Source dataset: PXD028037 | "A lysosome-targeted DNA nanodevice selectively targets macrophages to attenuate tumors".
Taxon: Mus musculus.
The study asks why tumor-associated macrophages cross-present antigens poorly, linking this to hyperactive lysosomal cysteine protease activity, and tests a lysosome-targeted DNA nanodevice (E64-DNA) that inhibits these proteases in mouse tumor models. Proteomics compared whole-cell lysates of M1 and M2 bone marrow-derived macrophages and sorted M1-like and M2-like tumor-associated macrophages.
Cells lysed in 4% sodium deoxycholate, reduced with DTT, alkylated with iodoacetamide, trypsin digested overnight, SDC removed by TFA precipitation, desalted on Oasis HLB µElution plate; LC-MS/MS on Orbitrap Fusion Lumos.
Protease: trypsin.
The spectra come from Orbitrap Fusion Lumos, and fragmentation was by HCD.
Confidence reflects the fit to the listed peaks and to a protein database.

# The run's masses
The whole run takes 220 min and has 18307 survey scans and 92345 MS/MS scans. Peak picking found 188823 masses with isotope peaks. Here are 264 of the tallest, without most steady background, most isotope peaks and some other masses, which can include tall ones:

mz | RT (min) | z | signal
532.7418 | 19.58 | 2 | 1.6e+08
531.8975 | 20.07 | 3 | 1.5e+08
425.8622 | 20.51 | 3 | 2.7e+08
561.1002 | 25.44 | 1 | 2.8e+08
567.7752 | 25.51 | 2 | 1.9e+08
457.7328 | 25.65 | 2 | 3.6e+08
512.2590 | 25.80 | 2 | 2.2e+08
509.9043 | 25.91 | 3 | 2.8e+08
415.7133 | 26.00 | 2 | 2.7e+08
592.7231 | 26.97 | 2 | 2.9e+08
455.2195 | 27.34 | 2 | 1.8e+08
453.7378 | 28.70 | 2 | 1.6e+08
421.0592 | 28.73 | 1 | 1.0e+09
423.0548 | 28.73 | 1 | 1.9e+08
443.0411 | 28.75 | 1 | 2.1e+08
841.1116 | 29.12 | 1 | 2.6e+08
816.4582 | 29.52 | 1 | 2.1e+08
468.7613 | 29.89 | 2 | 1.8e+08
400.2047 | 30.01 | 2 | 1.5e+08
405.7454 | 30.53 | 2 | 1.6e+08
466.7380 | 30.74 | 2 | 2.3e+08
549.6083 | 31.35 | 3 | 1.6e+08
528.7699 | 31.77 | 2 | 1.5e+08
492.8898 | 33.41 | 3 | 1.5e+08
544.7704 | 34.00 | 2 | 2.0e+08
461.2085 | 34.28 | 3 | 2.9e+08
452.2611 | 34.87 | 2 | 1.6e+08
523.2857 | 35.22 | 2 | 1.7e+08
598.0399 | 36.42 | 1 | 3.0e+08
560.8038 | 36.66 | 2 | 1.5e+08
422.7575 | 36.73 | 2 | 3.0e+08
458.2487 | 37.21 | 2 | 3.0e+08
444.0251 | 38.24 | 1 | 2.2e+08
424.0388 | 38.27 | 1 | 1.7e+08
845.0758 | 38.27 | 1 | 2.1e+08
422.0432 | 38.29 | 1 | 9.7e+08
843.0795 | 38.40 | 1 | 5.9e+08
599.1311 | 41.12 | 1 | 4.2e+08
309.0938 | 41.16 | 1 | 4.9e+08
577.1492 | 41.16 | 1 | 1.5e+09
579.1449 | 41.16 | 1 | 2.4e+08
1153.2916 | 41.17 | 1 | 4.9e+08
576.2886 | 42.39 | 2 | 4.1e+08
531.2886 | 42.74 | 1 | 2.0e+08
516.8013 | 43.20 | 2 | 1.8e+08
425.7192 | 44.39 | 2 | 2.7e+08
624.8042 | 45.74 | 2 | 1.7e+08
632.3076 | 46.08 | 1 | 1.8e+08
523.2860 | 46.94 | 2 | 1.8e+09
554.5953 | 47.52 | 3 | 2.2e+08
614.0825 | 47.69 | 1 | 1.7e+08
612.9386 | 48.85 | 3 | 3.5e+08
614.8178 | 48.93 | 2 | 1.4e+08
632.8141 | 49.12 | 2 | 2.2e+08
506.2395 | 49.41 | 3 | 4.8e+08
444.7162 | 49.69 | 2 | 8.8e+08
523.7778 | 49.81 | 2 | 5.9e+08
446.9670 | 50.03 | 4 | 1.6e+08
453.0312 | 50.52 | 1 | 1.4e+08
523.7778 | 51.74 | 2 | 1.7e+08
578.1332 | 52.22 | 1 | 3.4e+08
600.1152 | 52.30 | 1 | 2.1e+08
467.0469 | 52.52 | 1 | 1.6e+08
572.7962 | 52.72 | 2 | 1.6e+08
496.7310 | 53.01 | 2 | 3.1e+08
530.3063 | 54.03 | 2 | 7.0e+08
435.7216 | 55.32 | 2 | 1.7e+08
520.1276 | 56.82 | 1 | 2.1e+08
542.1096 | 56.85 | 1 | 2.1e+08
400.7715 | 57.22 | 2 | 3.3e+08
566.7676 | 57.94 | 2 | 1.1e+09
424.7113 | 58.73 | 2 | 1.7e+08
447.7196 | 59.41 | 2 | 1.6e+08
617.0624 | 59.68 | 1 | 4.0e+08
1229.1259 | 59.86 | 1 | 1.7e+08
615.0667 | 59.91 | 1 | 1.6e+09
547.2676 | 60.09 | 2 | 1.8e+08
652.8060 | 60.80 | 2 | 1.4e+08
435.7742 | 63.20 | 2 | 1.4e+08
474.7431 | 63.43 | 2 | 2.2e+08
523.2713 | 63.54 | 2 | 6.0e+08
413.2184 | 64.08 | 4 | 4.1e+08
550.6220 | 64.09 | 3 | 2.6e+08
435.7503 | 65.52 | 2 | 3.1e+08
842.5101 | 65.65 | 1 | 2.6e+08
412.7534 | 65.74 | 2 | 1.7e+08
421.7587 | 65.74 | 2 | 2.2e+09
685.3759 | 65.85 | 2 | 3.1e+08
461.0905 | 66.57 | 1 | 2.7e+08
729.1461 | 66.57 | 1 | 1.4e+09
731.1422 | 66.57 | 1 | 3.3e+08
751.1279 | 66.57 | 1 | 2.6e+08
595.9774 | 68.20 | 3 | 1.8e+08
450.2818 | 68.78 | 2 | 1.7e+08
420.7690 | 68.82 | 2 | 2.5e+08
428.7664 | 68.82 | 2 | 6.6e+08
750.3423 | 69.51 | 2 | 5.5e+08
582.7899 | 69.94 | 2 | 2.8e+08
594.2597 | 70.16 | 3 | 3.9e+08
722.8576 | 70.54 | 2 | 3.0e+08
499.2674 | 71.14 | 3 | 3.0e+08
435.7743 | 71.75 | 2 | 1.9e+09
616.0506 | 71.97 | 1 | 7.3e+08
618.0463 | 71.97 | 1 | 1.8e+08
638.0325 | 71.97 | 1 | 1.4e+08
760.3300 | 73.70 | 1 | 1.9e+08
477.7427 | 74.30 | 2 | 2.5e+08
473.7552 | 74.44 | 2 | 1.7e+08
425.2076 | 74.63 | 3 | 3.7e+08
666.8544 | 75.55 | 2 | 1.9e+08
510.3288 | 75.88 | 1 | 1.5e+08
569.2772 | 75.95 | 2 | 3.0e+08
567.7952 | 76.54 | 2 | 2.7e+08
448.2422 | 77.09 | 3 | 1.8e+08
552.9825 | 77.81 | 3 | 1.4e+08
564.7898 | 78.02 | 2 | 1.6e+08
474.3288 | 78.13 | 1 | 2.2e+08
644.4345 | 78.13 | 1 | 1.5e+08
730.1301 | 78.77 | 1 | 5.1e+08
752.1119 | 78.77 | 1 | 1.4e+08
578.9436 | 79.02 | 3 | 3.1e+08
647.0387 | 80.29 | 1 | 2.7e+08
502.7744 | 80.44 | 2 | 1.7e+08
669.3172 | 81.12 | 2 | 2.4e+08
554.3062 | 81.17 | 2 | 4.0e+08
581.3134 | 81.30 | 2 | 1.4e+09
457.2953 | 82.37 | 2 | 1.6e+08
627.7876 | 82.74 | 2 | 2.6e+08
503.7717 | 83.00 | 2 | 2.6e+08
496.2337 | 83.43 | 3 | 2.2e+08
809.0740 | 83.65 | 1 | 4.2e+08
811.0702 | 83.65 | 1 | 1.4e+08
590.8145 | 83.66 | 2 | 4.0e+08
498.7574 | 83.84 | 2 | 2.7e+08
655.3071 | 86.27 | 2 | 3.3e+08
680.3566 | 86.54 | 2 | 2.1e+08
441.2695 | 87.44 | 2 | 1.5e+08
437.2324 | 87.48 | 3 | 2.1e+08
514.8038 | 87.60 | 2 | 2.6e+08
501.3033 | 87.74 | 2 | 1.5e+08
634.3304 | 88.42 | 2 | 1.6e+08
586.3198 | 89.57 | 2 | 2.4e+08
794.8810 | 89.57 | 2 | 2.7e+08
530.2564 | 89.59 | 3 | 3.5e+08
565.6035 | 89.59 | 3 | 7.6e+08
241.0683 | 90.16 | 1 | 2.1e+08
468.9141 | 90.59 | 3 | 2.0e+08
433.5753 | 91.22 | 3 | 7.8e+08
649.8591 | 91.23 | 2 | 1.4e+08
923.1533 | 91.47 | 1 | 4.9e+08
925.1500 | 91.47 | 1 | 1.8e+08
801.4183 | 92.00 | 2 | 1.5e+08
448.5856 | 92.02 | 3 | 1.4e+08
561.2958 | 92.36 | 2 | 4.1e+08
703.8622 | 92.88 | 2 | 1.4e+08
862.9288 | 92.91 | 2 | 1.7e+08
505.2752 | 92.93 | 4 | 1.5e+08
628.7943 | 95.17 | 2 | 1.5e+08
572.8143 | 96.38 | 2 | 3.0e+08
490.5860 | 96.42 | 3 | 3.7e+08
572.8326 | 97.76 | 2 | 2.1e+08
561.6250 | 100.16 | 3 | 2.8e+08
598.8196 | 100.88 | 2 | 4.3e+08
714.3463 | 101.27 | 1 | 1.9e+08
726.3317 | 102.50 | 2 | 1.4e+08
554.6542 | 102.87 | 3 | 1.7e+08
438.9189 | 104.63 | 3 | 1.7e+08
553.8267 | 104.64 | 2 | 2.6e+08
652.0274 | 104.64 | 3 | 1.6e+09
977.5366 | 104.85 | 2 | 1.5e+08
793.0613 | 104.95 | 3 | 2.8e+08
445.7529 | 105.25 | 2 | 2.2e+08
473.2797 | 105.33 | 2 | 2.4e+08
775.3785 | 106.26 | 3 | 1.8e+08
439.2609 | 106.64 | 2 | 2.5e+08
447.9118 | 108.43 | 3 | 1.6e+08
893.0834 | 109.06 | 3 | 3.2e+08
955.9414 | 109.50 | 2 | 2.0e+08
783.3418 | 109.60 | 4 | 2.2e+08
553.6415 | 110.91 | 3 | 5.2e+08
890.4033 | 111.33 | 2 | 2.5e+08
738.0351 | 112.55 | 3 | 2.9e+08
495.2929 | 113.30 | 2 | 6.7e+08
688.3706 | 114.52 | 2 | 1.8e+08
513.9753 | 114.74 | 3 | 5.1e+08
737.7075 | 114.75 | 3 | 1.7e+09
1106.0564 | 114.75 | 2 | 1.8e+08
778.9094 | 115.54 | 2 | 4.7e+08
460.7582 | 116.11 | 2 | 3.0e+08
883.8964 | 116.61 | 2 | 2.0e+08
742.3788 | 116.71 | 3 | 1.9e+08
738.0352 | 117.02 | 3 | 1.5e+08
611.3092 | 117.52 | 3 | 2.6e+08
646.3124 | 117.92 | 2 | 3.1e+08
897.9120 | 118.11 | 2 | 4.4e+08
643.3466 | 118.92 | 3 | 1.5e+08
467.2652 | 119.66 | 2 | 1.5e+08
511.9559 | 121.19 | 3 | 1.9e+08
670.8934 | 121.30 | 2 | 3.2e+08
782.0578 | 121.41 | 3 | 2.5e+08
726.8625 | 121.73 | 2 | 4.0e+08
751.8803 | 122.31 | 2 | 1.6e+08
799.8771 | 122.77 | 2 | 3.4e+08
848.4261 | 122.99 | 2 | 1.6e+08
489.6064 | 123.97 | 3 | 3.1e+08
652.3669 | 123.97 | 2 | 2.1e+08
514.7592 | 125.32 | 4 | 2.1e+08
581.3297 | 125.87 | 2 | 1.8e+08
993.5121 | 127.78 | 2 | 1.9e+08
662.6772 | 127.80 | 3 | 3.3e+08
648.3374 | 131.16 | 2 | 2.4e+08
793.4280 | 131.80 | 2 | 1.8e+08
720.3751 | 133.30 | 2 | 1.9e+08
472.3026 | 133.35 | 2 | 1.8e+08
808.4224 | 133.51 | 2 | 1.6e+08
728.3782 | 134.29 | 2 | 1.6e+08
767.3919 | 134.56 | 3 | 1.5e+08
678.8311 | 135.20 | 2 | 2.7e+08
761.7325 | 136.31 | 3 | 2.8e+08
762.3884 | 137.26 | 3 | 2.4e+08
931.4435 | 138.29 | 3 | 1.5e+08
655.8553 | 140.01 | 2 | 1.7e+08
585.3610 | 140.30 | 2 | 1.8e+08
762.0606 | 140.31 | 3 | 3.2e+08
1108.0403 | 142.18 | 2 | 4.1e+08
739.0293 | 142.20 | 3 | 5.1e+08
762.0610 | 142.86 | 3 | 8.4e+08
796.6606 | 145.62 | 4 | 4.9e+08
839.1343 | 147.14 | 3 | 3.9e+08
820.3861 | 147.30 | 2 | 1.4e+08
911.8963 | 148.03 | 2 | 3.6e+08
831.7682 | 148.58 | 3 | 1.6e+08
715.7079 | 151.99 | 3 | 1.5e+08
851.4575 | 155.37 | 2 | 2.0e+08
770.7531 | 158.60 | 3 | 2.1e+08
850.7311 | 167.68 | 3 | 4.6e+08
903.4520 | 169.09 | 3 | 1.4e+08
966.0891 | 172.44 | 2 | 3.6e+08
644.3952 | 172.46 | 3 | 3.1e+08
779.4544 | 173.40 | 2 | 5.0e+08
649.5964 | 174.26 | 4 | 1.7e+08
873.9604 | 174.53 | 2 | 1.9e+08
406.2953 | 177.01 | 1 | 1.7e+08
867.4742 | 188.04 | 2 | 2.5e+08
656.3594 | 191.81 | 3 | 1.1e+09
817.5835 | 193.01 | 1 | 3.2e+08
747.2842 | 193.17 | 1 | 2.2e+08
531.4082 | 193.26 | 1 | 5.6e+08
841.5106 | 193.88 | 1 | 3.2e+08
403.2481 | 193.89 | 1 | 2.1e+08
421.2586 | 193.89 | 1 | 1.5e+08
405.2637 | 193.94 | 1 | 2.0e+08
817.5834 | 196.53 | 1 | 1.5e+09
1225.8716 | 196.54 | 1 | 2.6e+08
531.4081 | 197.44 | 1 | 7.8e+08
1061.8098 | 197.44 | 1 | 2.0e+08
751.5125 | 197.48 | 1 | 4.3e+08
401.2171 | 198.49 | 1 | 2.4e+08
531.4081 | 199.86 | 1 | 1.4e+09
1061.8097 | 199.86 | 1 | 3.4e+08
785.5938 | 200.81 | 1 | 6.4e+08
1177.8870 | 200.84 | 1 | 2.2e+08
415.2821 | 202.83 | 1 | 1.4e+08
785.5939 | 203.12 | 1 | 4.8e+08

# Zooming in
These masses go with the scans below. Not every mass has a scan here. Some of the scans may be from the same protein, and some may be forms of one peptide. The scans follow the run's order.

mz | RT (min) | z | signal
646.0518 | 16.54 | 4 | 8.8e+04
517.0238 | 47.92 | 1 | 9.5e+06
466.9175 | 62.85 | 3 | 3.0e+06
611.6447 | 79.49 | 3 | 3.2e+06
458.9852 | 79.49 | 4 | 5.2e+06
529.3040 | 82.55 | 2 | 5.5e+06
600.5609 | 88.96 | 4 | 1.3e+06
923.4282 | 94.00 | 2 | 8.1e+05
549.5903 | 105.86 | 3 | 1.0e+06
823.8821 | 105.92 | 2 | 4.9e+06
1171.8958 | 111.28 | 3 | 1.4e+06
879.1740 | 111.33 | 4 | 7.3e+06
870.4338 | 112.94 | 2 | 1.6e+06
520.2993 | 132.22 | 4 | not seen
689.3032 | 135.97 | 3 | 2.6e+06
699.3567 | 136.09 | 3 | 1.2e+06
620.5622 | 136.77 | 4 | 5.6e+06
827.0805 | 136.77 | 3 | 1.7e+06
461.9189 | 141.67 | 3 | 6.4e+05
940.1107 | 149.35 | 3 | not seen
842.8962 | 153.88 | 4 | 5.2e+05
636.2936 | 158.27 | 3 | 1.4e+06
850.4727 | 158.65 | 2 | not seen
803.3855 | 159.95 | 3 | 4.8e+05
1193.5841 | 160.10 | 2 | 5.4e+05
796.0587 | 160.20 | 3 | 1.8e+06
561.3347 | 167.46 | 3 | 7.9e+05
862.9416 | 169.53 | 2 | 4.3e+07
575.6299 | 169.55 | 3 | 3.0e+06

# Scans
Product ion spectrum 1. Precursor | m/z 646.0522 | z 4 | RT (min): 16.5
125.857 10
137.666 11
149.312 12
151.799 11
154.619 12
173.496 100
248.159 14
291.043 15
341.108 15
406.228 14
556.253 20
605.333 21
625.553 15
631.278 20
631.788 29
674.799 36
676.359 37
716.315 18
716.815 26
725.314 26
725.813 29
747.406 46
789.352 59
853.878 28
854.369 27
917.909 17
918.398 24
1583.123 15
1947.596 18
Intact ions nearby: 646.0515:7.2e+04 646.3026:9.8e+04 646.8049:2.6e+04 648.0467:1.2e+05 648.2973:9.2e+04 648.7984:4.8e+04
Labelled peaks: 248.159 [y2] | 406.228 [y4] | 605.333 [y6] | 676.359 [y7] | 747.406 [y8] | 631.278 [b11^2] | 674.799 [b12^2] | 725.314 [b13^2] | 789.352 [b14^2] | 853.878 [b15^2] | 917.909 [b16^2] | 716.315 [b13-H2O^2] | 716.815 [b13-NH3^2] | 725.813 [b13^2 M+1]
ID: RQNTSSRDDSNSTQEQAAAQGTTK
Probability correct: 90%

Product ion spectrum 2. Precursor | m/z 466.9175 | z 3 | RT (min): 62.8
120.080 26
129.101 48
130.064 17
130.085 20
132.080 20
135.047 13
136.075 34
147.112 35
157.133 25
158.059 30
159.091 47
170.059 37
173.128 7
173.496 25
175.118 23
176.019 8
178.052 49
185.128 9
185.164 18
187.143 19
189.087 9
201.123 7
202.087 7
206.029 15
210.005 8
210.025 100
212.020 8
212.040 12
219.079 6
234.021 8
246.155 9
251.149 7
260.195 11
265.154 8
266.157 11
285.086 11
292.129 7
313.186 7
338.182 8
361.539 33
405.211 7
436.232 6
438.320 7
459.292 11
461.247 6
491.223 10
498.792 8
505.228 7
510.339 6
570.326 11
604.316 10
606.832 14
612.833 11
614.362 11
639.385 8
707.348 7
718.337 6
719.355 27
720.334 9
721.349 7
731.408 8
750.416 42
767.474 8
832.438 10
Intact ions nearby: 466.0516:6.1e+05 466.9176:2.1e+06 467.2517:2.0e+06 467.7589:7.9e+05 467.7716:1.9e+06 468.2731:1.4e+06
Labelled peaks: 147.112 [y1] | 260.195 [y2] | 187.143 [y3^2] | 510.339 [y4] | 639.385 [y5] | 767.474 [y6] | 498.792 [y8^2] | 606.832 [y10^2] | 129.101 [y1-H2O] | 130.085 [y1-NH3] | 159.091 [imm(W)]
ID: WDTTQKEHLLK
Probability correct: 99%

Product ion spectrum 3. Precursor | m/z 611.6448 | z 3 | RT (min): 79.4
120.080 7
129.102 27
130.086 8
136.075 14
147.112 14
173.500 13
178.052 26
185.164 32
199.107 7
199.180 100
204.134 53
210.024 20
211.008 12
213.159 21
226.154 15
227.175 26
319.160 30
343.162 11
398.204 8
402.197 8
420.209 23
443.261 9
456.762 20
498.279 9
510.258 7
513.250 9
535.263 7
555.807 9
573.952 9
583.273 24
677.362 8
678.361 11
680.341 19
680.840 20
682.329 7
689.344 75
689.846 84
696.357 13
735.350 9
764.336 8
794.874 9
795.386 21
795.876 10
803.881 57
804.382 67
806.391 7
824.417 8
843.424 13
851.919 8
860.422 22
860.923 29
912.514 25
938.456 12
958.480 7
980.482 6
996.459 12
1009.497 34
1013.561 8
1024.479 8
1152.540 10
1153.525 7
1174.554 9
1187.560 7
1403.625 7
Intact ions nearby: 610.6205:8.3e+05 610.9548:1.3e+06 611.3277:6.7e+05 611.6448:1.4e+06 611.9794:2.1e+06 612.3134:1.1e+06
Labelled peaks: 147.112 [y1] | 204.134 [y2] | 319.160 [y3] | 420.209 [y4] | 583.273 [y5] | 696.357 [y6] | 843.424 [y7] | 980.482 [y8] | 1152.540 [y10] | 689.344 [y12^2] | 803.881 [y15^2] | 860.422 [y16^2] | 573.952 [y16^3] | 227.175 [b2] | 129.102 [y1-H2O] | 130.086 [y1-NH3] | 402.197 [y4-H2O] | 680.341 [y12-H2O^2] | 794.874 [y15-H2O^2] | 806.391 [b15-H2O^2] | 199.180 [a2] | 226.154 [internal-PK] | 343.162 [internal-LGGD] | 398.204 [internal-GDPK] | 513.250 [internal-DHFL] | 535.263 [internal-PKGDH] | 682.329 [internal-PKGDHF] | 120.080 [imm(F)] | 136.075 [imm(Y)] | 680.840 [y12-H2O^2 M+1] | 689.846 [y12^2 M+1] | 804.382 [y15^2 M+1] | 860.923 [y16^2 M+1]
ID: ILGGDPKGDHFLYTN(deam)GK
Probability correct: 99%

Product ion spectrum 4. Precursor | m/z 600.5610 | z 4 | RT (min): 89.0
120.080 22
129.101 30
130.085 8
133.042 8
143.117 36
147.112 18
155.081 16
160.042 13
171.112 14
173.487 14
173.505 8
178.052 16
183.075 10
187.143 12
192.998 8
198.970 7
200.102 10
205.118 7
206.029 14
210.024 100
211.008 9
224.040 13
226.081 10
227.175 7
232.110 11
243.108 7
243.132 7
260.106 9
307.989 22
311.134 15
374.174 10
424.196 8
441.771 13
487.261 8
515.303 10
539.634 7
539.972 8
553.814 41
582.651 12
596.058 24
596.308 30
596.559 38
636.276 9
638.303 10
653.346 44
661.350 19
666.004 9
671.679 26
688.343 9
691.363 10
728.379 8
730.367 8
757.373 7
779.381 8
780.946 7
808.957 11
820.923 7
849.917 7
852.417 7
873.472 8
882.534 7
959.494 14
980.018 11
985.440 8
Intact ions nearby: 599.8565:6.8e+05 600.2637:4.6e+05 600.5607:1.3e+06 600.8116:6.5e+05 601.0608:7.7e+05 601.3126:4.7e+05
Labelled peaks: 147.112 [y1] | 661.350 [y6] | 553.814 [y10^2] | 808.957 [y15^2] | 539.634 [y15^3] | 873.472 [y16^2] | 582.651 [y16^3] | 653.346 [y18^3] | 691.363 [y19^3] | 200.102 [b2] | 129.101 [y1-H2O] | 130.085 [y1-NH3] | 183.075 [b2-NH3] | 311.134 [b3-NH3] | 424.196 [b4-H2O] | 636.276 [b6-H2O] | 638.303 [b12-H2O^2] | 596.058 [p-H2O^4] | 596.308 [p-NH3^4] | 120.080 [imm(F)] | 539.972 [y15^3 M+1] | 596.559 [p-NH3^4 M+1]
ID: QAQNPDEGPKLDLGFKDGQTIK
Probability correct: 90%

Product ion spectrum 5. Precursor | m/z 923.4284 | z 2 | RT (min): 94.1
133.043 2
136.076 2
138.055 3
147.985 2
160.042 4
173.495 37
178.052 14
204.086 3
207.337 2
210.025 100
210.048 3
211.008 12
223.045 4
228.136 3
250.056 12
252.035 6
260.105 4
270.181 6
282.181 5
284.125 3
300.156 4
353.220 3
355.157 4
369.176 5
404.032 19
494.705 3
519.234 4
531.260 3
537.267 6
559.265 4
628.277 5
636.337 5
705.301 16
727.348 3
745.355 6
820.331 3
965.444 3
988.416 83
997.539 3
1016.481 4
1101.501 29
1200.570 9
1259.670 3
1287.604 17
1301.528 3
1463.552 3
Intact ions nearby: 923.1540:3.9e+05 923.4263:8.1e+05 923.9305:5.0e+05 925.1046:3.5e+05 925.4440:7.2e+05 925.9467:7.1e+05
Labelled peaks: 519.234 [y4] | 705.301 [y6] | 820.331 [y7] | 988.416 [y9] | 1101.501 [y10] | 1200.570 [y11] | 1287.604 [y12] | 300.156 [b3] | 745.355 [b7] | 628.277 [b6-H2O] | 727.348 [b7-H2O] | 282.181 [internal-LPA] | 284.125 [internal-PAD] | 133.043 [imm(C(cam))]
ID: LADC(cam)VSVLPADGESC(cam)PR
Probability correct: 99%

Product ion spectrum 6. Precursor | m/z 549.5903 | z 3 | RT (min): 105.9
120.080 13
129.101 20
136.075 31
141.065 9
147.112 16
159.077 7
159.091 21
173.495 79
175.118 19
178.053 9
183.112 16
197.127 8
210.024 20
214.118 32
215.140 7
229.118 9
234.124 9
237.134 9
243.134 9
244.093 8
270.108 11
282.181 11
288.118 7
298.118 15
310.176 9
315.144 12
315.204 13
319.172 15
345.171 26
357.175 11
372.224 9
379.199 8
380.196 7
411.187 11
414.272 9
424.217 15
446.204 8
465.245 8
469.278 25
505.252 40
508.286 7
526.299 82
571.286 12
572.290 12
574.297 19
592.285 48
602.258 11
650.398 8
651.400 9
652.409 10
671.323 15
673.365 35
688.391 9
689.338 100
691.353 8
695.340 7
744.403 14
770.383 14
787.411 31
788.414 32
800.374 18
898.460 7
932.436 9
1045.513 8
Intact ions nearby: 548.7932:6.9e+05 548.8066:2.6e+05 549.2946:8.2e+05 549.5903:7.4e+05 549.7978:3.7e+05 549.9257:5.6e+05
Labelled peaks: 175.118 [y1] | 319.172 [y3] | 505.252 [y4] | 592.285 [y5] | 689.338 [y6] | 345.171 [y6^2] | 932.436 [y8] | 1045.513 [y9] | 159.077 [b2] | 288.118 [b3] | 602.258 [b5] | 671.323 [y6-H2O] | 800.374 [y7-NH3] | 141.065 [b2-H2O] | 270.108 [b3-H2O] | 357.175 [internal-QLD] | 159.091 [imm(W)]
ID: ASEWQLDQPSWSGR
Probability correct: 99%

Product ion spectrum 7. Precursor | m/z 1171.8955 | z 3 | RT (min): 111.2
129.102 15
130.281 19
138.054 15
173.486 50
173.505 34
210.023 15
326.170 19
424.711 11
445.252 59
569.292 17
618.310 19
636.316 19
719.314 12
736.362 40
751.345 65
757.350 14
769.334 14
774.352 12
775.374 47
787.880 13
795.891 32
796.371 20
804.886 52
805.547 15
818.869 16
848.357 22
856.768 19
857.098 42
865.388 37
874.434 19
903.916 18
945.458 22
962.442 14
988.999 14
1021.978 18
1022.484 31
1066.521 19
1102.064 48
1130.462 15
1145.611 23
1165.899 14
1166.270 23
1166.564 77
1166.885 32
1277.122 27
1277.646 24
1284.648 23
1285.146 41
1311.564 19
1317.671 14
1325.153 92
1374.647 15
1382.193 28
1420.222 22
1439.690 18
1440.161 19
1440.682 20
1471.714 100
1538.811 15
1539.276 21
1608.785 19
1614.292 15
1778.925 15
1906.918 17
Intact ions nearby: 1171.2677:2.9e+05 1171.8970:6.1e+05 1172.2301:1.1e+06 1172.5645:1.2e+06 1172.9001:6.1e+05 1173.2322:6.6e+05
Labelled peaks: 445.252 [y4] | 775.374 [y8] | 874.434 [y9] | 945.458 [y10] | 1145.611 [y12] | 1374.647 [y15] | 1471.714 [y16] | 736.362 [y16^2] | 1608.785 [y17] | 804.886 [y17^2] | 988.999 [y21^2] | 1102.064 [y23^2] | 1166.564 [y24^2] | 1325.153 [y27^2] | 1382.193 [y28^2] | 1439.690 [y29^2] | 636.316 [b5] | 751.345 [b6] | 865.388 [b7] | 962.442 [b8] | 1311.564 [b11] | 769.334 [b13^2] | 818.869 [b14^2] | 903.916 [b16^2] | 1021.978 [b18^2] | 757.350 [y8-H2O] | 795.891 [y17-H2O^2] | 796.371 [y17-NH3^2] | 618.310 [b5-H2O] | 848.357 [b7-NH3] | 1165.899 [p-H2O^3] | 326.170 [internal-PEV] | 1022.484 [b18^2 M+1]
ID: KC(cam)FSIDNPGYEPEVVAVHPGGDTVAVGGTDGNVR
Probability correct: 99%

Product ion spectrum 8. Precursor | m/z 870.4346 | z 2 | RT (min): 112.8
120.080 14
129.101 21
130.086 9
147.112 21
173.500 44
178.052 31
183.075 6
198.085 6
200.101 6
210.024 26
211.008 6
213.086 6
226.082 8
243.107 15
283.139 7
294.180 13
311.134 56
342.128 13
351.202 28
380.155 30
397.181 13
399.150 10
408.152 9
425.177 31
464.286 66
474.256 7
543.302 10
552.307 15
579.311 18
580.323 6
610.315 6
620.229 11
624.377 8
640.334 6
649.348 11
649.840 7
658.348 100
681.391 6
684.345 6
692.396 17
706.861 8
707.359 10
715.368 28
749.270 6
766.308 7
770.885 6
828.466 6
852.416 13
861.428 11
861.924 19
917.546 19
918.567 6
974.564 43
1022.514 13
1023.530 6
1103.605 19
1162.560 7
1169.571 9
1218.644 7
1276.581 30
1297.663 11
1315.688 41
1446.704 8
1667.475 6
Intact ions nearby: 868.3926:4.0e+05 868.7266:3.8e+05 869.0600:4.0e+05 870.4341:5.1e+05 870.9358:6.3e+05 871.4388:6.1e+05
Labelled peaks: 147.112 [y1] | 294.180 [y2] | 351.202 [y3] | 464.286 [y4] | 579.311 [y5] | 692.396 [y6] | 917.546 [y8] | 974.564 [y9] | 1103.605 [y10] | 552.307 [y10^2] | 1218.644 [y11] | 1315.688 [y12] | 658.348 [y12^2] | 715.368 [y13^2] | 183.075 [b2] | 311.134 [b3] | 425.177 [b4] | 1276.581 [b12] | 129.101 [y1-H2O] | 130.086 [y1-NH3] | 543.302 [y10-H2O^2] | 1297.663 [y12-H2O] | 649.348 [y12-H2O^2] | 649.840 [y12-NH3^2] | 706.861 [y13-NH3^2] | 770.885 [y14-NH3^2] | 408.152 [b4-NH3] | 620.229 [b6-NH3] | 749.270 [b7-NH3] | 283.139 [a3] | 397.181 [a4] | 861.428 [p-H2O^2] | 861.924 [p-NH3^2] | 200.101 [internal-AQ] | 213.086 [internal-PD] | 243.107 [internal-QN] | 342.128 [internal-PDE] | 399.150 [internal-PDEG] | 120.080 [imm(F)] | 707.359 [y13-NH3^2 M+1]
ID: (pyro)-QAQNPDEGPKLDLGFK
Probability correct: 99%

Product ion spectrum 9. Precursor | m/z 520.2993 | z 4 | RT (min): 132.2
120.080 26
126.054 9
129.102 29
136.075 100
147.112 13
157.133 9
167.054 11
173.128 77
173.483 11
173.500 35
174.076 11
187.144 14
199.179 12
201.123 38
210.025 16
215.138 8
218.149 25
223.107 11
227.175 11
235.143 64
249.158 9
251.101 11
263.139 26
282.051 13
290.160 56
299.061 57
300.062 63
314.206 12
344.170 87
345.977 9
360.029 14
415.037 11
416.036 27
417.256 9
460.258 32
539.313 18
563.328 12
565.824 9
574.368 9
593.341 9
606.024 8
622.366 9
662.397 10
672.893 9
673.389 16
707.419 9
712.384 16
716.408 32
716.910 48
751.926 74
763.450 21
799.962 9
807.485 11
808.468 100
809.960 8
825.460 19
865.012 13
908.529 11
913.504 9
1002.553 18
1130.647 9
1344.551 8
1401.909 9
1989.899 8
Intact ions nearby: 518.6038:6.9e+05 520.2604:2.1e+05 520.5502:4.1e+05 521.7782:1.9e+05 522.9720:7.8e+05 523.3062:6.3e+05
Labelled peaks: 147.112 [y1] | 218.149 [y2] | 1002.553 [y9] | 1130.647 [y10] | 565.824 [y10^2] | 622.366 [y11^2] | 672.893 [y12^2] | 716.408 [y13^2] | 751.926 [y14^2] | 808.468 [y15^2] | 539.313 [y15^3] | 865.012 [y16^2] | 908.529 [y17^2] | 606.024 [y17^3] | 263.139 [b2] | 809.960 [b15^2] | 129.102 [y1-H2O] | 201.123 [y2-NH3] | 799.962 [y15-NH3^2] | 235.143 [a2] | 314.206 [internal-SIL] | 136.075 [imm(Y)] | 716.910 [y13^2 M+1]
ID: VYSILASTLKDEGKLLEAK
Probability correct: 99%

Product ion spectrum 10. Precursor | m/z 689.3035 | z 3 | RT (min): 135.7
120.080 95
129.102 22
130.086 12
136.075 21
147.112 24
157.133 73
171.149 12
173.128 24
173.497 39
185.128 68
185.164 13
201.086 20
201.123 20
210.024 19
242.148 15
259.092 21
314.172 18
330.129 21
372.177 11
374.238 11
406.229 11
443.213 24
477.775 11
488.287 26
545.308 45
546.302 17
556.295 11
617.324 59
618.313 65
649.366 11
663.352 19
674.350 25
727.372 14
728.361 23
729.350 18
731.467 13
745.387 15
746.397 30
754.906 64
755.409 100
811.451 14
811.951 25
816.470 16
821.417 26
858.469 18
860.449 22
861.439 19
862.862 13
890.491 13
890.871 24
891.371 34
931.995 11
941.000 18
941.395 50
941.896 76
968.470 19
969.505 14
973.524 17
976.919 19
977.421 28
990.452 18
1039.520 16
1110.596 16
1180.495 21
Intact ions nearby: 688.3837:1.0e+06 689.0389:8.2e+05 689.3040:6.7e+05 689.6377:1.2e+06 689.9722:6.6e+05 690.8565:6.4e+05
Labelled peaks: 147.112 [y1] | 488.287 [y4] | 545.308 [y5] | 674.350 [y6] | 821.417 [y7] | 968.470 [y8] | 1039.520 [y9] | 890.871 [y16^2] | 941.395 [y17^2] | 976.919 [y18^2] | 185.128 [b2] | 129.102 [y1-H2O] | 130.086 [y1-NH3] | 157.133 [a2] | 120.080 [imm(F)] | 891.371 [y16^2 M+1] | 941.896 [y17^2 M+1] | 977.421 [y18^2 M+1]
ID: LATGSDDNC(cam)AAFFEGPPFK + a sodium ion in place of a proton (+21.982 Da) (site open)
Probability correct: 90%

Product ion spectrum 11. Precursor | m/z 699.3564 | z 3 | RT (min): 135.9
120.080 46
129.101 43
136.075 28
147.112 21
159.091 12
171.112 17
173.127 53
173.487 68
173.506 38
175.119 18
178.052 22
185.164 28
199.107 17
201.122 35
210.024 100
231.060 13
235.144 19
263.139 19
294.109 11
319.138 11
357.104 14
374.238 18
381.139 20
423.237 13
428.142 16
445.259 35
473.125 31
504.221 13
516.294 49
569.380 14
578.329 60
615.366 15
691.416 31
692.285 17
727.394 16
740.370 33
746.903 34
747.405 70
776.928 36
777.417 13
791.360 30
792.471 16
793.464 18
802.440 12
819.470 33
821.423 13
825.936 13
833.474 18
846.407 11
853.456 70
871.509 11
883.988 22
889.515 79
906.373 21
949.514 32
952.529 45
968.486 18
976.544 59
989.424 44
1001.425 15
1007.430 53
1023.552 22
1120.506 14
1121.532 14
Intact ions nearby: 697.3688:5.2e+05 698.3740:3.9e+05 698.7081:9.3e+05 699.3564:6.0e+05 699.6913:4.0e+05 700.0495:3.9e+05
Labelled peaks: 147.112 [y1] | 374.238 [y3] | 578.329 [y5] | 691.416 [y6] | 792.471 [y7] | 889.515 [y8] | 445.259 [y8^2] | 976.544 [y9] | 692.285 [b6] | 791.360 [b7] | 906.373 [b8] | 1007.430 [b9] | 504.221 [b9^2] | 1120.506 [b10] | 129.101 [y1-H2O] | 871.509 [y8-H2O] | 989.424 [b9-H2O] | 319.138 [internal-GFN] | 120.080 [imm(F)]
ID: KFN(deam)GEDVDTISPTLGFNIK
Probability correct: 90%

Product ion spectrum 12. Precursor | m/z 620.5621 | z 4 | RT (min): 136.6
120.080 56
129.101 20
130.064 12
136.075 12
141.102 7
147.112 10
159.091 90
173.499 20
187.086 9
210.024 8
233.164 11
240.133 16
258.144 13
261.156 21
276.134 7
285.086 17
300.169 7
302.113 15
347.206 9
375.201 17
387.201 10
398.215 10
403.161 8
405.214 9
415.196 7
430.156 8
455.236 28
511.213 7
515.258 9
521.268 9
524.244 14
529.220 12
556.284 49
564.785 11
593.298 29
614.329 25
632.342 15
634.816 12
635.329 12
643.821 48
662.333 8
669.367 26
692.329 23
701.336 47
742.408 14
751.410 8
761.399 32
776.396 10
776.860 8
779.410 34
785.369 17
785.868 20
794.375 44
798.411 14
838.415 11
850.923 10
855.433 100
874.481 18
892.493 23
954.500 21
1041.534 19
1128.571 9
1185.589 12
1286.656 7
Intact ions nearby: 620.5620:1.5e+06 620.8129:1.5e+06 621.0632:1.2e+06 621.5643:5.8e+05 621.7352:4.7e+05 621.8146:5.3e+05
Labelled peaks: 147.112 [y1] | 261.156 [y2] | 398.215 [y3] | 455.236 [y4] | 556.284 [y5] | 669.367 [y6] | 798.411 [y7] | 855.433 [y8] | 954.500 [y9] | 1041.534 [y10] | 521.268 [y10^2] | 1128.571 [y11] | 564.785 [y11^2] | 1185.589 [y12] | 593.298 [y12^2] | 643.821 [y13^2] | 701.336 [y14^2] | 794.375 [y15^2] | 850.923 [y16^2] | 258.144 [b2] | 405.214 [b3] | 632.342 [b6] | 779.410 [b7] | 892.493 [b8] | 129.101 [y1-H2O] | 634.816 [y13-H2O^2] | 692.329 [y14-H2O^2] | 785.369 [y15-H2O^2] | 785.868 [y15-NH3^2] | 240.133 [b2-H2O] | 387.201 [b3-H2O] | 515.258 [b5-H2O] | 614.329 [b6-H2O] | 761.399 [b7-H2O] | 874.481 [b8-H2O] | 751.410 [a7] | 276.134 [internal-FGA] | 300.169 [internal-LW] | 302.113 [internal-WD] | 375.201 [internal-FGAV] | 403.161 [internal-WDT] | 415.196 [internal-LWD] | 120.080 [imm(F)] | 159.091 [imm(W)]
ID: EKFGAVFLWDTGSSVGEITGHNK
Probability correct: 99%

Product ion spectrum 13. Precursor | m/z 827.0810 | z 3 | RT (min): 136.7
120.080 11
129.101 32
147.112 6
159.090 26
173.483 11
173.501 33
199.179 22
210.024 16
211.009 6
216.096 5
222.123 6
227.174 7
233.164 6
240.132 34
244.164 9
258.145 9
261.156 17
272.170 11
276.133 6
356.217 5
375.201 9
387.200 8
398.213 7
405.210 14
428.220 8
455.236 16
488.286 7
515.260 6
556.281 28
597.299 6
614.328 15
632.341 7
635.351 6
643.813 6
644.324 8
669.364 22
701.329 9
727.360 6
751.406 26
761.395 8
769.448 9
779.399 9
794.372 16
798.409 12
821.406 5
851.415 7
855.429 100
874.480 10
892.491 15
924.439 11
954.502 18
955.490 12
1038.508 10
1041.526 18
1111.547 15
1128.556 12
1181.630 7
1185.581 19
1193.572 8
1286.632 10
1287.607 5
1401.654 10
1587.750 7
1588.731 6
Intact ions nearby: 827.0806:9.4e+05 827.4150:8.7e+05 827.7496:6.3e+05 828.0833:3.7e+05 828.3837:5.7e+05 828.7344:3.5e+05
The same neutral mass as scan 12, in a different charge state and at about the same time. Shared peaks include scan 12's y8, y9, y10, y11, y12, y13^2, y14^2 and y15^2.
Labelled peaks: 147.112 [y1] | 261.156 [y2] | 398.213 [y3] | 455.236 [y4] | 556.281 [y5] | 669.364 [y6] | 798.409 [y7] | 855.429 [y8] | 428.220 [y8^2] | 954.502 [y9] | 1041.526 [y10] | 1128.556 [y11] | 1185.581 [y12] | 1286.632 [y13] | 643.813 [y13^2] | 1401.654 [y14] | 701.329 [y14^2] | 1587.750 [y15] | 794.372 [y15^2] | 924.439 [y17^2] | 1111.547 [y21^2] | 258.145 [b2] | 405.210 [b3] | 632.341 [b6] | 779.399 [b7] | 892.491 [b8] | 597.299 [b10^2] | 129.101 [y1-H2O] | 240.132 [b2-H2O] | 387.200 [b3-H2O] | 515.260 [b5-H2O] | 614.328 [b6-H2O] | 761.395 [b7-H2O] | 874.480 [b8-H2O] | 751.406 [a7] | 821.406 [p-NH3^3] | 276.133 [internal-FGA] | 375.201 [internal-FGAV] | 120.080 [imm(F)] | 159.090 [imm(W)]
ID: EKFGAVFLWDTGSSVGEITGHNK
Probability correct: 99%

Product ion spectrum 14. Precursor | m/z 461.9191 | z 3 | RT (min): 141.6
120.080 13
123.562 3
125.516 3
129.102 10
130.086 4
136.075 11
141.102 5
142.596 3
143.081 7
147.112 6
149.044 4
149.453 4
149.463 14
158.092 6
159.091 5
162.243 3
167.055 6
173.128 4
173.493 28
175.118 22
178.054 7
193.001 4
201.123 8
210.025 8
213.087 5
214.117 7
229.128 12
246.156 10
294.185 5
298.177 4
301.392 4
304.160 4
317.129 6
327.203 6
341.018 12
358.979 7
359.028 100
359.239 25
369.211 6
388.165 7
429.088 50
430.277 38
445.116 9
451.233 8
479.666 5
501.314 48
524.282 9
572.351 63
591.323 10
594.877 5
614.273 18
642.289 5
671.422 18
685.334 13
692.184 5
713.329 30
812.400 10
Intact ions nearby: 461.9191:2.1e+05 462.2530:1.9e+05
Labelled peaks: 175.118 [y1] | 246.156 [y2] | 359.239 [y3] | 430.277 [y4] | 501.314 [y5] | 572.351 [y6] | 671.422 [y7] | 713.329 [b7] | 812.400 [b8] | 158.092 [y1-NH3] | 229.128 [y2-NH3] | 141.102 [a2] | 685.334 [a7] | 214.117 [internal-AAA] | 317.129 [internal-C(cam)GV] | 327.203 [internal-GVVA] | 642.289 [internal-PDIC(cam)GV]
ID: APDIC(cam)GVVAAAIAR
Probability correct: 99%

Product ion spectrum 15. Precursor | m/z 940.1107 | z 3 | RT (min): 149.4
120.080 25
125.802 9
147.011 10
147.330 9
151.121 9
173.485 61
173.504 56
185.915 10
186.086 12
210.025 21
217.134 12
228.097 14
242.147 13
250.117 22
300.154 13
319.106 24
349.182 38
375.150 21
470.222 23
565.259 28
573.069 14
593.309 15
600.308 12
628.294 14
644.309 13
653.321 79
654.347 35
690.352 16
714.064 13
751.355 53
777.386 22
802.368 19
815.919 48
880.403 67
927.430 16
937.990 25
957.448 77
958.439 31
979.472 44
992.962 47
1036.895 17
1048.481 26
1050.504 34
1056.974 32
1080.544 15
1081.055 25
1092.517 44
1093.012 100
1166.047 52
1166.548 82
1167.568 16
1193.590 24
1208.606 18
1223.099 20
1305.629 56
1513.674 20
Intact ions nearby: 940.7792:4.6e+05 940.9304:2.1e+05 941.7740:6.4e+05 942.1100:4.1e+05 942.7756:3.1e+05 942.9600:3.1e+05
Labelled peaks: 349.182 [y3] | 565.259 [y5] | 751.355 [y7] | 880.403 [y8] | 979.472 [y9] | 1050.504 [y10] | 1305.629 [y13] | 653.321 [y13^2] | 957.448 [y18^2] | 992.962 [y19^2] | 1056.974 [y20^2] | 1092.517 [y21^2] | 1166.047 [y22^2] | 375.150 [b4] | 1513.674 [b14] | 644.309 [y13-H2O^2] | 1048.481 [y20-NH3^2] | 228.097 [b3-H2O] | 470.222 [b5-H2O] | 300.154 [internal-GEL] | 120.080 [imm(F)] | 1093.012 [y21^2 M+1] | 1166.548 [y22^2 M+1]
ID: TSGELFAQAPVDQFPGTAVESVTDSSR, carrying a sodium ion in place of a proton (+21.982 Da) at an undetermined site
Probability correct: 90%

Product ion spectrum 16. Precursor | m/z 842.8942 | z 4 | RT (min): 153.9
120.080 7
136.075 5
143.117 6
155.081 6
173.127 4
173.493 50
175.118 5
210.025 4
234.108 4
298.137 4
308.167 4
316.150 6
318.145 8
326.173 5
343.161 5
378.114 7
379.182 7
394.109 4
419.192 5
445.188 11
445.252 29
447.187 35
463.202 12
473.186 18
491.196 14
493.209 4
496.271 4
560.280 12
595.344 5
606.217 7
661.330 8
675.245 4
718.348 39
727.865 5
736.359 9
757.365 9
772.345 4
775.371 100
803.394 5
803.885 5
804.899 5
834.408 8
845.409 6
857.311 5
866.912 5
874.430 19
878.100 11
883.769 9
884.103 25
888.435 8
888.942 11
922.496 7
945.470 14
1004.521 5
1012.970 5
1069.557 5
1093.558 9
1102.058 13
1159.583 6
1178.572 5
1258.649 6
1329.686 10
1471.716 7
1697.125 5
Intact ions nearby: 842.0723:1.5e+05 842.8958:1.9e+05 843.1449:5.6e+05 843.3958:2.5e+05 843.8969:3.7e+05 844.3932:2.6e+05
Labelled peaks: 175.118 [y1] | 445.252 [y4] | 560.280 [y5] | 661.330 [y6] | 718.348 [y7] | 775.371 [y8] | 874.430 [y9] | 945.470 [y10] | 1471.716 [y16] | 736.359 [y16^2] | 804.899 [y17^2] | 1102.058 [y23^2] | 883.769 [y27^3] | 378.114 [b3] | 491.196 [b4] | 606.217 [b5] | 757.365 [y8-H2O] | 379.182 [y8-H2O^2] | 845.409 [y18-H2O^2] | 1093.558 [y23-NH3^2] | 473.186 [b4-H2O] | 857.311 [b8-NH3] | 463.202 [a4] | 155.081 [internal-PG] | 298.137 [internal-SID-H2O] | 316.150 [internal-SID] | 318.145 [internal-PGY] | 326.173 [internal-PEV] | 343.161 [internal-IDN] | 447.187 [internal-PGYE] | 595.344 [internal-PEVVAV] | 120.080 [imm(F)] | 136.075 [imm(Y)] | 884.103 [y27^3 M+1]
ID: C(pyrocam)FSIDNPGYEPEVVAVHPGGDTVAVGGTDGNVR
Probability correct: 40%

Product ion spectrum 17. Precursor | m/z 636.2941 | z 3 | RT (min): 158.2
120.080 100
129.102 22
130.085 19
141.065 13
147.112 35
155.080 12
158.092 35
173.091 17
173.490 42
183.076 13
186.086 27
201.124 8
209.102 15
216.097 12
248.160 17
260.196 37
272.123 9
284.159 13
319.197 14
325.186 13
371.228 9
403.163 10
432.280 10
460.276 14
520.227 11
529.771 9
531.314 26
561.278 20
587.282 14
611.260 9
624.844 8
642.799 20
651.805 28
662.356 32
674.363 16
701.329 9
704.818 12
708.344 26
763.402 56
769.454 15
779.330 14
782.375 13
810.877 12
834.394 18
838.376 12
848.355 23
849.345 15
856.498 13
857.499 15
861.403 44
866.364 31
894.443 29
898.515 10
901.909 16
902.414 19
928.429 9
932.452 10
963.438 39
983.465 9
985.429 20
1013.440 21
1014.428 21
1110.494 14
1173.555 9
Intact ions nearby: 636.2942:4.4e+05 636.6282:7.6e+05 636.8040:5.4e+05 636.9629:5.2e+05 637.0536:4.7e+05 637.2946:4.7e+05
Labelled peaks: 147.112 [y1] | 260.196 [y2] | 460.276 [y4] | 531.314 [y5] | 662.356 [y6] | 763.402 [y7] | 894.443 [y8] | 810.877 [y14^2] | 861.403 [y15^2] | 186.086 [b2] | 779.330 [b7] | 866.364 [b8] | 1013.440 [b9] | 129.102 [y1-H2O] | 130.085 [y1-NH3] | 371.228 [y3-H2O] | 848.355 [b8-H2O] | 849.345 [b8-NH3] | 158.092 [a2] | 985.429 [a9] | 155.080 [internal-AT-H2O] | 173.091 [internal-AT] | 216.097 [internal-TN] | 272.123 [internal-AAE] | 403.163 [internal-MAAE] | 120.080 [imm(F)]
ID: NATNVEQSFMTMAAEIK and a sodium ion in place of a proton (+21.982 Da), position not fixed by the fragments
Probability correct: 90%

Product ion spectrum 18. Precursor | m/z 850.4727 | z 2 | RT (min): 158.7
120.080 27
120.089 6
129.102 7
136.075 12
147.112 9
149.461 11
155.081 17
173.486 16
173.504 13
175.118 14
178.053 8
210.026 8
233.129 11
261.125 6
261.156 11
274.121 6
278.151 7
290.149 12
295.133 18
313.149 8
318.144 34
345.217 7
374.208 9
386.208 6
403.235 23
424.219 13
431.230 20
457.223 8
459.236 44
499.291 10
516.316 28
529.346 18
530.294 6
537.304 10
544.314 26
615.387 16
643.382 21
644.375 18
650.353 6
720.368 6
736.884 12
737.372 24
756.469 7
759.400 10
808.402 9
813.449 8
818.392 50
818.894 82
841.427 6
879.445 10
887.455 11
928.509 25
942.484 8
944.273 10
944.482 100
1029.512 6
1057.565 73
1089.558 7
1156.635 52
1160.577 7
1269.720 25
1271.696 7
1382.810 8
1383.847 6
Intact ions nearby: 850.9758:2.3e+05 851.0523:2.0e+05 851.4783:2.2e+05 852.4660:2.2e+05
Labelled peaks: 175.118 [y1] | 529.346 [y4] | 644.375 [y5] | 759.400 [y6] | 887.455 [y7] | 944.482 [y8] | 1057.565 [y9] | 1156.635 [y10] | 1269.720 [y11] | 1382.810 [y12] | 155.081 [b2] | 318.144 [b3] | 431.230 [b4] | 544.314 [b5] | 643.382 [b6] | 756.469 [b7] | 813.449 [y14-NH3^2] | 290.149 [a3] | 403.235 [a4] | 516.316 [a5] | 615.387 [a6] | 233.129 [internal-PY-CO] | 261.125 [internal-PY] | 374.208 [internal-PYL] | 136.075 [imm(Y)]
ID: GPYLLVLGQDDIQLR
Probability correct: 99%

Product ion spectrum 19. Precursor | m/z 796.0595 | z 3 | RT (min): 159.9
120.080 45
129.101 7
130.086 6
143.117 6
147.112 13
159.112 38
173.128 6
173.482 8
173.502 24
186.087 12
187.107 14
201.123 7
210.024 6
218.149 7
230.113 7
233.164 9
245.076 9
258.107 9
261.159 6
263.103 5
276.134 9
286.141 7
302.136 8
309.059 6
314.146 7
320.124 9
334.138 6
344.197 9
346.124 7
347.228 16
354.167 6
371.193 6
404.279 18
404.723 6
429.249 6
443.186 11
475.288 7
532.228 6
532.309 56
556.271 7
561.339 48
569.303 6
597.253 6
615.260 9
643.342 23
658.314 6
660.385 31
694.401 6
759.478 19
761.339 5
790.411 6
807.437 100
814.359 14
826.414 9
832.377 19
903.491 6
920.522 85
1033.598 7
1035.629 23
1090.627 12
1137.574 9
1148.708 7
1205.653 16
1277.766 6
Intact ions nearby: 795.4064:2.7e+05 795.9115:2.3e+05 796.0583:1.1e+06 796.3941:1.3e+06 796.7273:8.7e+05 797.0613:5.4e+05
Labelled peaks: 147.112 [y1] | 347.228 [y3] | 475.288 [y4] | 532.309 [y5] | 807.437 [y7] | 920.522 [y8] | 1033.598 [y9] | 1090.627 [y10] | 1205.653 [y11] | 187.107 [b2] | 302.136 [b3] | 532.228 [b5] | 761.339 [b7] | 832.377 [b8] | 129.101 [y1-H2O] | 130.086 [y1-NH3] | 643.342 [y6-NH3] | 790.411 [y7-NH3] | 903.491 [y8-NH3] | 615.260 [b6-H2O] | 814.359 [b8-H2O] | 159.112 [a2] | 173.128 [internal-SL-CO] | 186.087 [internal-QG] | 201.123 [internal-SL] | 230.113 [internal-TQ] | 233.164 [internal-IF-CO] | 245.076 [internal-DE] | 261.159 [internal-IF] | 263.103 [internal-FD] | 276.134 [internal-FQ] | 286.141 [internal-DGI] | 314.146 [internal-QGQ] | 320.124 [internal-FDG] | 334.138 [internal-AFD] | 346.124 [internal-DET] | 120.080 [imm(F)]
ID: SVDETTQAMAFDGIIFQGQSLK
Probability correct: 99%

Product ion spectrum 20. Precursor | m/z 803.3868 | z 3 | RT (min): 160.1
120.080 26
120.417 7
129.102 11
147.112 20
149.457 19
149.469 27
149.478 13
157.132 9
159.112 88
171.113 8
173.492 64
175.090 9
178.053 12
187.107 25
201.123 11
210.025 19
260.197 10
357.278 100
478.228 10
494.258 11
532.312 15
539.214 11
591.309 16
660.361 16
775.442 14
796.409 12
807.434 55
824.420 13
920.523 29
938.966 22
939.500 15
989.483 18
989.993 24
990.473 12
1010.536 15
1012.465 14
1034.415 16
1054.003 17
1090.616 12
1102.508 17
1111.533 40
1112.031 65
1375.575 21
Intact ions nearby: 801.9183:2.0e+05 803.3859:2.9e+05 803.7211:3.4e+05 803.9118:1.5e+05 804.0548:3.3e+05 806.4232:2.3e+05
Relative to scan 19, the neutral mass is about 21.98 Da heavier. Recurring here: scan 19's b2, y1, y5, y7, y8 and y10.
Labelled peaks: 147.112 [y1] | 260.197 [y2] | 532.312 [y5] | 660.361 [y6] | 807.434 [y7] | 920.523 [y8] | 1090.616 [y10] | 824.420 [y15^2] | 938.966 [y17^2] | 989.483 [y18^2] | 1054.003 [y19^2] | 1111.533 [y20^2] | 187.107 [b2] | 129.102 [y1-H2O] | 1102.508 [y20-H2O^2] | 159.112 [a2] | 171.113 [internal-GI] | 201.123 [internal-SL] | 120.080 [imm(F)] | 989.993 [y18^2 M+1] | 1112.031 [y20^2 M+1]
ID: SVDETTQAMAFDGIIFQGQSLK and a sodium ion in place of a proton (+21.982 Da), position not fixed by the fragments
Probability correct: 90%

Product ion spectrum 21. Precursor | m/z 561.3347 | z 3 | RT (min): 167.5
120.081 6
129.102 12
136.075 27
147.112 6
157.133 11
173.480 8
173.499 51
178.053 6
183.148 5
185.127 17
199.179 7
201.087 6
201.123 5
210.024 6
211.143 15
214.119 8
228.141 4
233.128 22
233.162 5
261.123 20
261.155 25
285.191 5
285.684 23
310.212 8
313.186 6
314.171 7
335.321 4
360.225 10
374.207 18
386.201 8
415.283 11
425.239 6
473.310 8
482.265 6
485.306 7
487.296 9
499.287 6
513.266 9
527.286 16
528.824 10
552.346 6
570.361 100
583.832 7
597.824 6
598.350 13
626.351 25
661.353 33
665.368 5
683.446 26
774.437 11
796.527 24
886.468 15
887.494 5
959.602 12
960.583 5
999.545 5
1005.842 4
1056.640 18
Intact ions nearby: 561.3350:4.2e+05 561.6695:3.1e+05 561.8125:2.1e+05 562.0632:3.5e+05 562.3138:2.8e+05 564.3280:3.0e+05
Labelled peaks: 147.112 [y1] | 261.155 [y2] | 360.225 [y3] | 473.310 [y4] | 570.361 [y5] | 285.684 [y5^2] | 683.446 [y6] | 796.527 [y7] | 959.602 [y8] | 1056.640 [y9] | 528.824 [y9^2] | 185.127 [b2] | 314.171 [b3] | 527.286 [b6] | 626.351 [b7] | 886.468 [b9] | 999.545 [b10] | 129.102 [y1-H2O] | 598.350 [y11-NH3^2] | 157.133 [a2] | 499.287 [a6] | 183.148 [internal-LP-CO] | 201.087 [internal-AE] | 211.143 [internal-LP] | 214.119 [internal-VN] | 233.128 [internal-PY-CO] | 261.123 [internal-PY] | 310.212 [internal-PLV] | 313.186 [internal-VGGV] | 374.207 [internal-PYL] | 136.075 [imm(Y)]
ID: IAEVGGVPYLLPLVNK
Probability correct: 99%

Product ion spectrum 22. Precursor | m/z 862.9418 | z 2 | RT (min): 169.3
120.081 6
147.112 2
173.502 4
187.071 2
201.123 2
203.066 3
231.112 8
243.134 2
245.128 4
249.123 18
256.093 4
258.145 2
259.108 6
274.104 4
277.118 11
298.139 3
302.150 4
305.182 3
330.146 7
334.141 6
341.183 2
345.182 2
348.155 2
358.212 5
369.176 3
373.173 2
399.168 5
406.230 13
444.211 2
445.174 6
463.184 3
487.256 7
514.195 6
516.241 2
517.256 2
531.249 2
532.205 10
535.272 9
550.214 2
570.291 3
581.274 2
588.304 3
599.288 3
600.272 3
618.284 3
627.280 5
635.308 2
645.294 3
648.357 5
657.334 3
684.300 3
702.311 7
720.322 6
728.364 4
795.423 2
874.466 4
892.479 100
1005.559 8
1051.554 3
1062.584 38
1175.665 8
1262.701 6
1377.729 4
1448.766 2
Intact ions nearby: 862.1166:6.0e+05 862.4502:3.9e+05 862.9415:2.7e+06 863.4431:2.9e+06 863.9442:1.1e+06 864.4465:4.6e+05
Labelled peaks: 147.112 [y1] | 305.182 [y3] | 406.230 [y4] | 535.272 [y5] | 648.357 [y6] | 795.423 [y7] | 892.479 [y8] | 1005.559 [y9] | 1062.584 [y10] | 1175.665 [y11] | 1262.701 [y12] | 1377.729 [y13] | 1448.766 [y14] | 277.118 [b2] | 348.155 [b3] | 463.184 [b4] | 550.214 [b5] | 720.322 [b7] | 201.123 [y2-NH3] | 874.466 [y8-H2O] | 259.108 [b2-H2O] | 330.146 [b3-H2O] | 445.174 [b4-H2O] | 532.205 [b5-H2O] | 645.294 [b6-H2O] | 702.311 [b7-H2O] | 249.123 [a2] | 187.071 [internal-AD] | 203.066 [internal-DS] | 243.134 [internal-LE] | 245.128 [internal-PF] | 256.093 [internal-ADS-H2O] | 258.145 [internal-SLG] | 274.104 [internal-ADS] | 334.141 [internal-FAD] | 358.212 [internal-IPF] | 373.173 [internal-DSLG] | 487.256 [internal-PFLE] | 588.304 [internal-PFLET] | 120.081 [imm(F)]
ID: EFADSLGIPFLETSAK
Probability correct: 99%

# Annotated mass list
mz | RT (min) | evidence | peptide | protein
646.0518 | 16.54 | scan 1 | RQNTSSRDDSNSTQEQAAAQGTTK | Hirip3
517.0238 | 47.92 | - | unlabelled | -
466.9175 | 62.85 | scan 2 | WDTTQKEHLLK | Wdr1
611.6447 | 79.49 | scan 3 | ILGGDPKGDHFLYTN(deam)GK | Wdr1
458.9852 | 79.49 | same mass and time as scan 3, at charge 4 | ILGGDPKGDHFLYTN(deam)GK | Wdr1
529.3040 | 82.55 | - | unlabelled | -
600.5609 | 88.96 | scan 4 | QAQNPDEGPKLDLGFKDGQTIK | Necap2
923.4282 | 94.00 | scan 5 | LADC(cam)VSVLPADGESC(cam)PR | Dok3
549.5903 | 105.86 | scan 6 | ASEWQLDQPSWSGR | Necap2
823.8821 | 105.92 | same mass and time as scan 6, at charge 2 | ASEWQLDQPSWSGR | Necap2
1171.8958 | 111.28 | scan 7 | KC(cam)FSIDNPGYEPEVVAVHPGGDTVAVGGTDGNVR | Wdr1
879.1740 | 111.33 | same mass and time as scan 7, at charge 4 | KC(cam)FSIDNPGYEPEVVAVHPGGDTVAVGGTDGNVR | Wdr1
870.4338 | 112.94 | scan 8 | (pyro)-QAQNPDEGPKLDLGFK | Necap2
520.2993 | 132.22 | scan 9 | VYSILASTLKDEGKLLEAK | Wdr1
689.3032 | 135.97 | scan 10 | LATGSDDNC(cam)AAFFEGPPFK + a sodium ion in place of a proton (+21.982 Da) (site open) | Wdr1
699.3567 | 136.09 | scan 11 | KFN(deam)GEDVDTISPTLGFNIK | Arl2
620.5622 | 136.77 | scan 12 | EKFGAVFLWDTGSSVGEITGHNK | Wdr1
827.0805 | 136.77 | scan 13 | EKFGAVFLWDTGSSVGEITGHNK | Wdr1
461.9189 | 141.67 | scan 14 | APDIC(cam)GVVAAAIAR | Dok3
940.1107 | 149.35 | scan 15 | TSGELFAQAPVDQFPGTAVESVTDSSR with a sodium ion in place of a proton (+21.982 Da) (unlocalised) | Necap2
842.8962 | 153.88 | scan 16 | C(pyrocam)FSIDNPGYEPEVVAVHPGGDTVAVGGTDGNVR (only a guess) | Wdr1, if the peptide is right
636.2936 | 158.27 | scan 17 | NATNVEQSFMTMAAEIK, carrying a sodium ion in place of a proton (+21.982 Da) at an undetermined site | Rab1a
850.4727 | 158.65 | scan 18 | GPYLLVLGQDDIQLR | Dok3
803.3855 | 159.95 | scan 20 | SVDETTQAMAFDGIIFQGQSLK, carrying a sodium ion in place of a proton (+21.982 Da) at an undetermined site | U2af2
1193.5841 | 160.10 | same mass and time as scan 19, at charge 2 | SVDETTQAMAFDGIIFQGQSLK | U2af2
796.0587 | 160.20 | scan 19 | SVDETTQAMAFDGIIFQGQSLK | U2af2
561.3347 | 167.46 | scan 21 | IAEVGGVPYLLPLVNK | Ester hydrolase C11orf54 homolog (Q91V76)
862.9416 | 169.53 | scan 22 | EFADSLGIPFLETSAK | Rab1a
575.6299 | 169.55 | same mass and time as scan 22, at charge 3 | EFADSLGIPFLETSAK | Rab1a

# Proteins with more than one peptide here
- Scans 2, 3, 7, 9, 10, 12 and 13: 6 peptides of WD repeat-containing protein 1 (Wdr1, O88342). These scans cover residues 22-38, 85-95, 125-147, 162-180 and 437-489 of its 606 residues. Scan 16 may belong here too.
- Scans 4, 6, 8 and 15: 4 peptides of Adaptin ear-binding coat-associated protein 2 (Necap2, Q9D1J1). These scans cover residues 32-45, 63-89 and 138-159 of its 266 residues.
- Scans 5, 14 and 18: 3 peptides of Docking protein 3 (Dok3, Q9QZK7). These scans cover residues 74-90, 178-192 and 240-253 of its 444 residues.
- Scans 17 and 22: 2 peptides of Ras-related protein Rab-1A (Rab1a, P62821). These scans cover residues 141-173 of its 205 residues.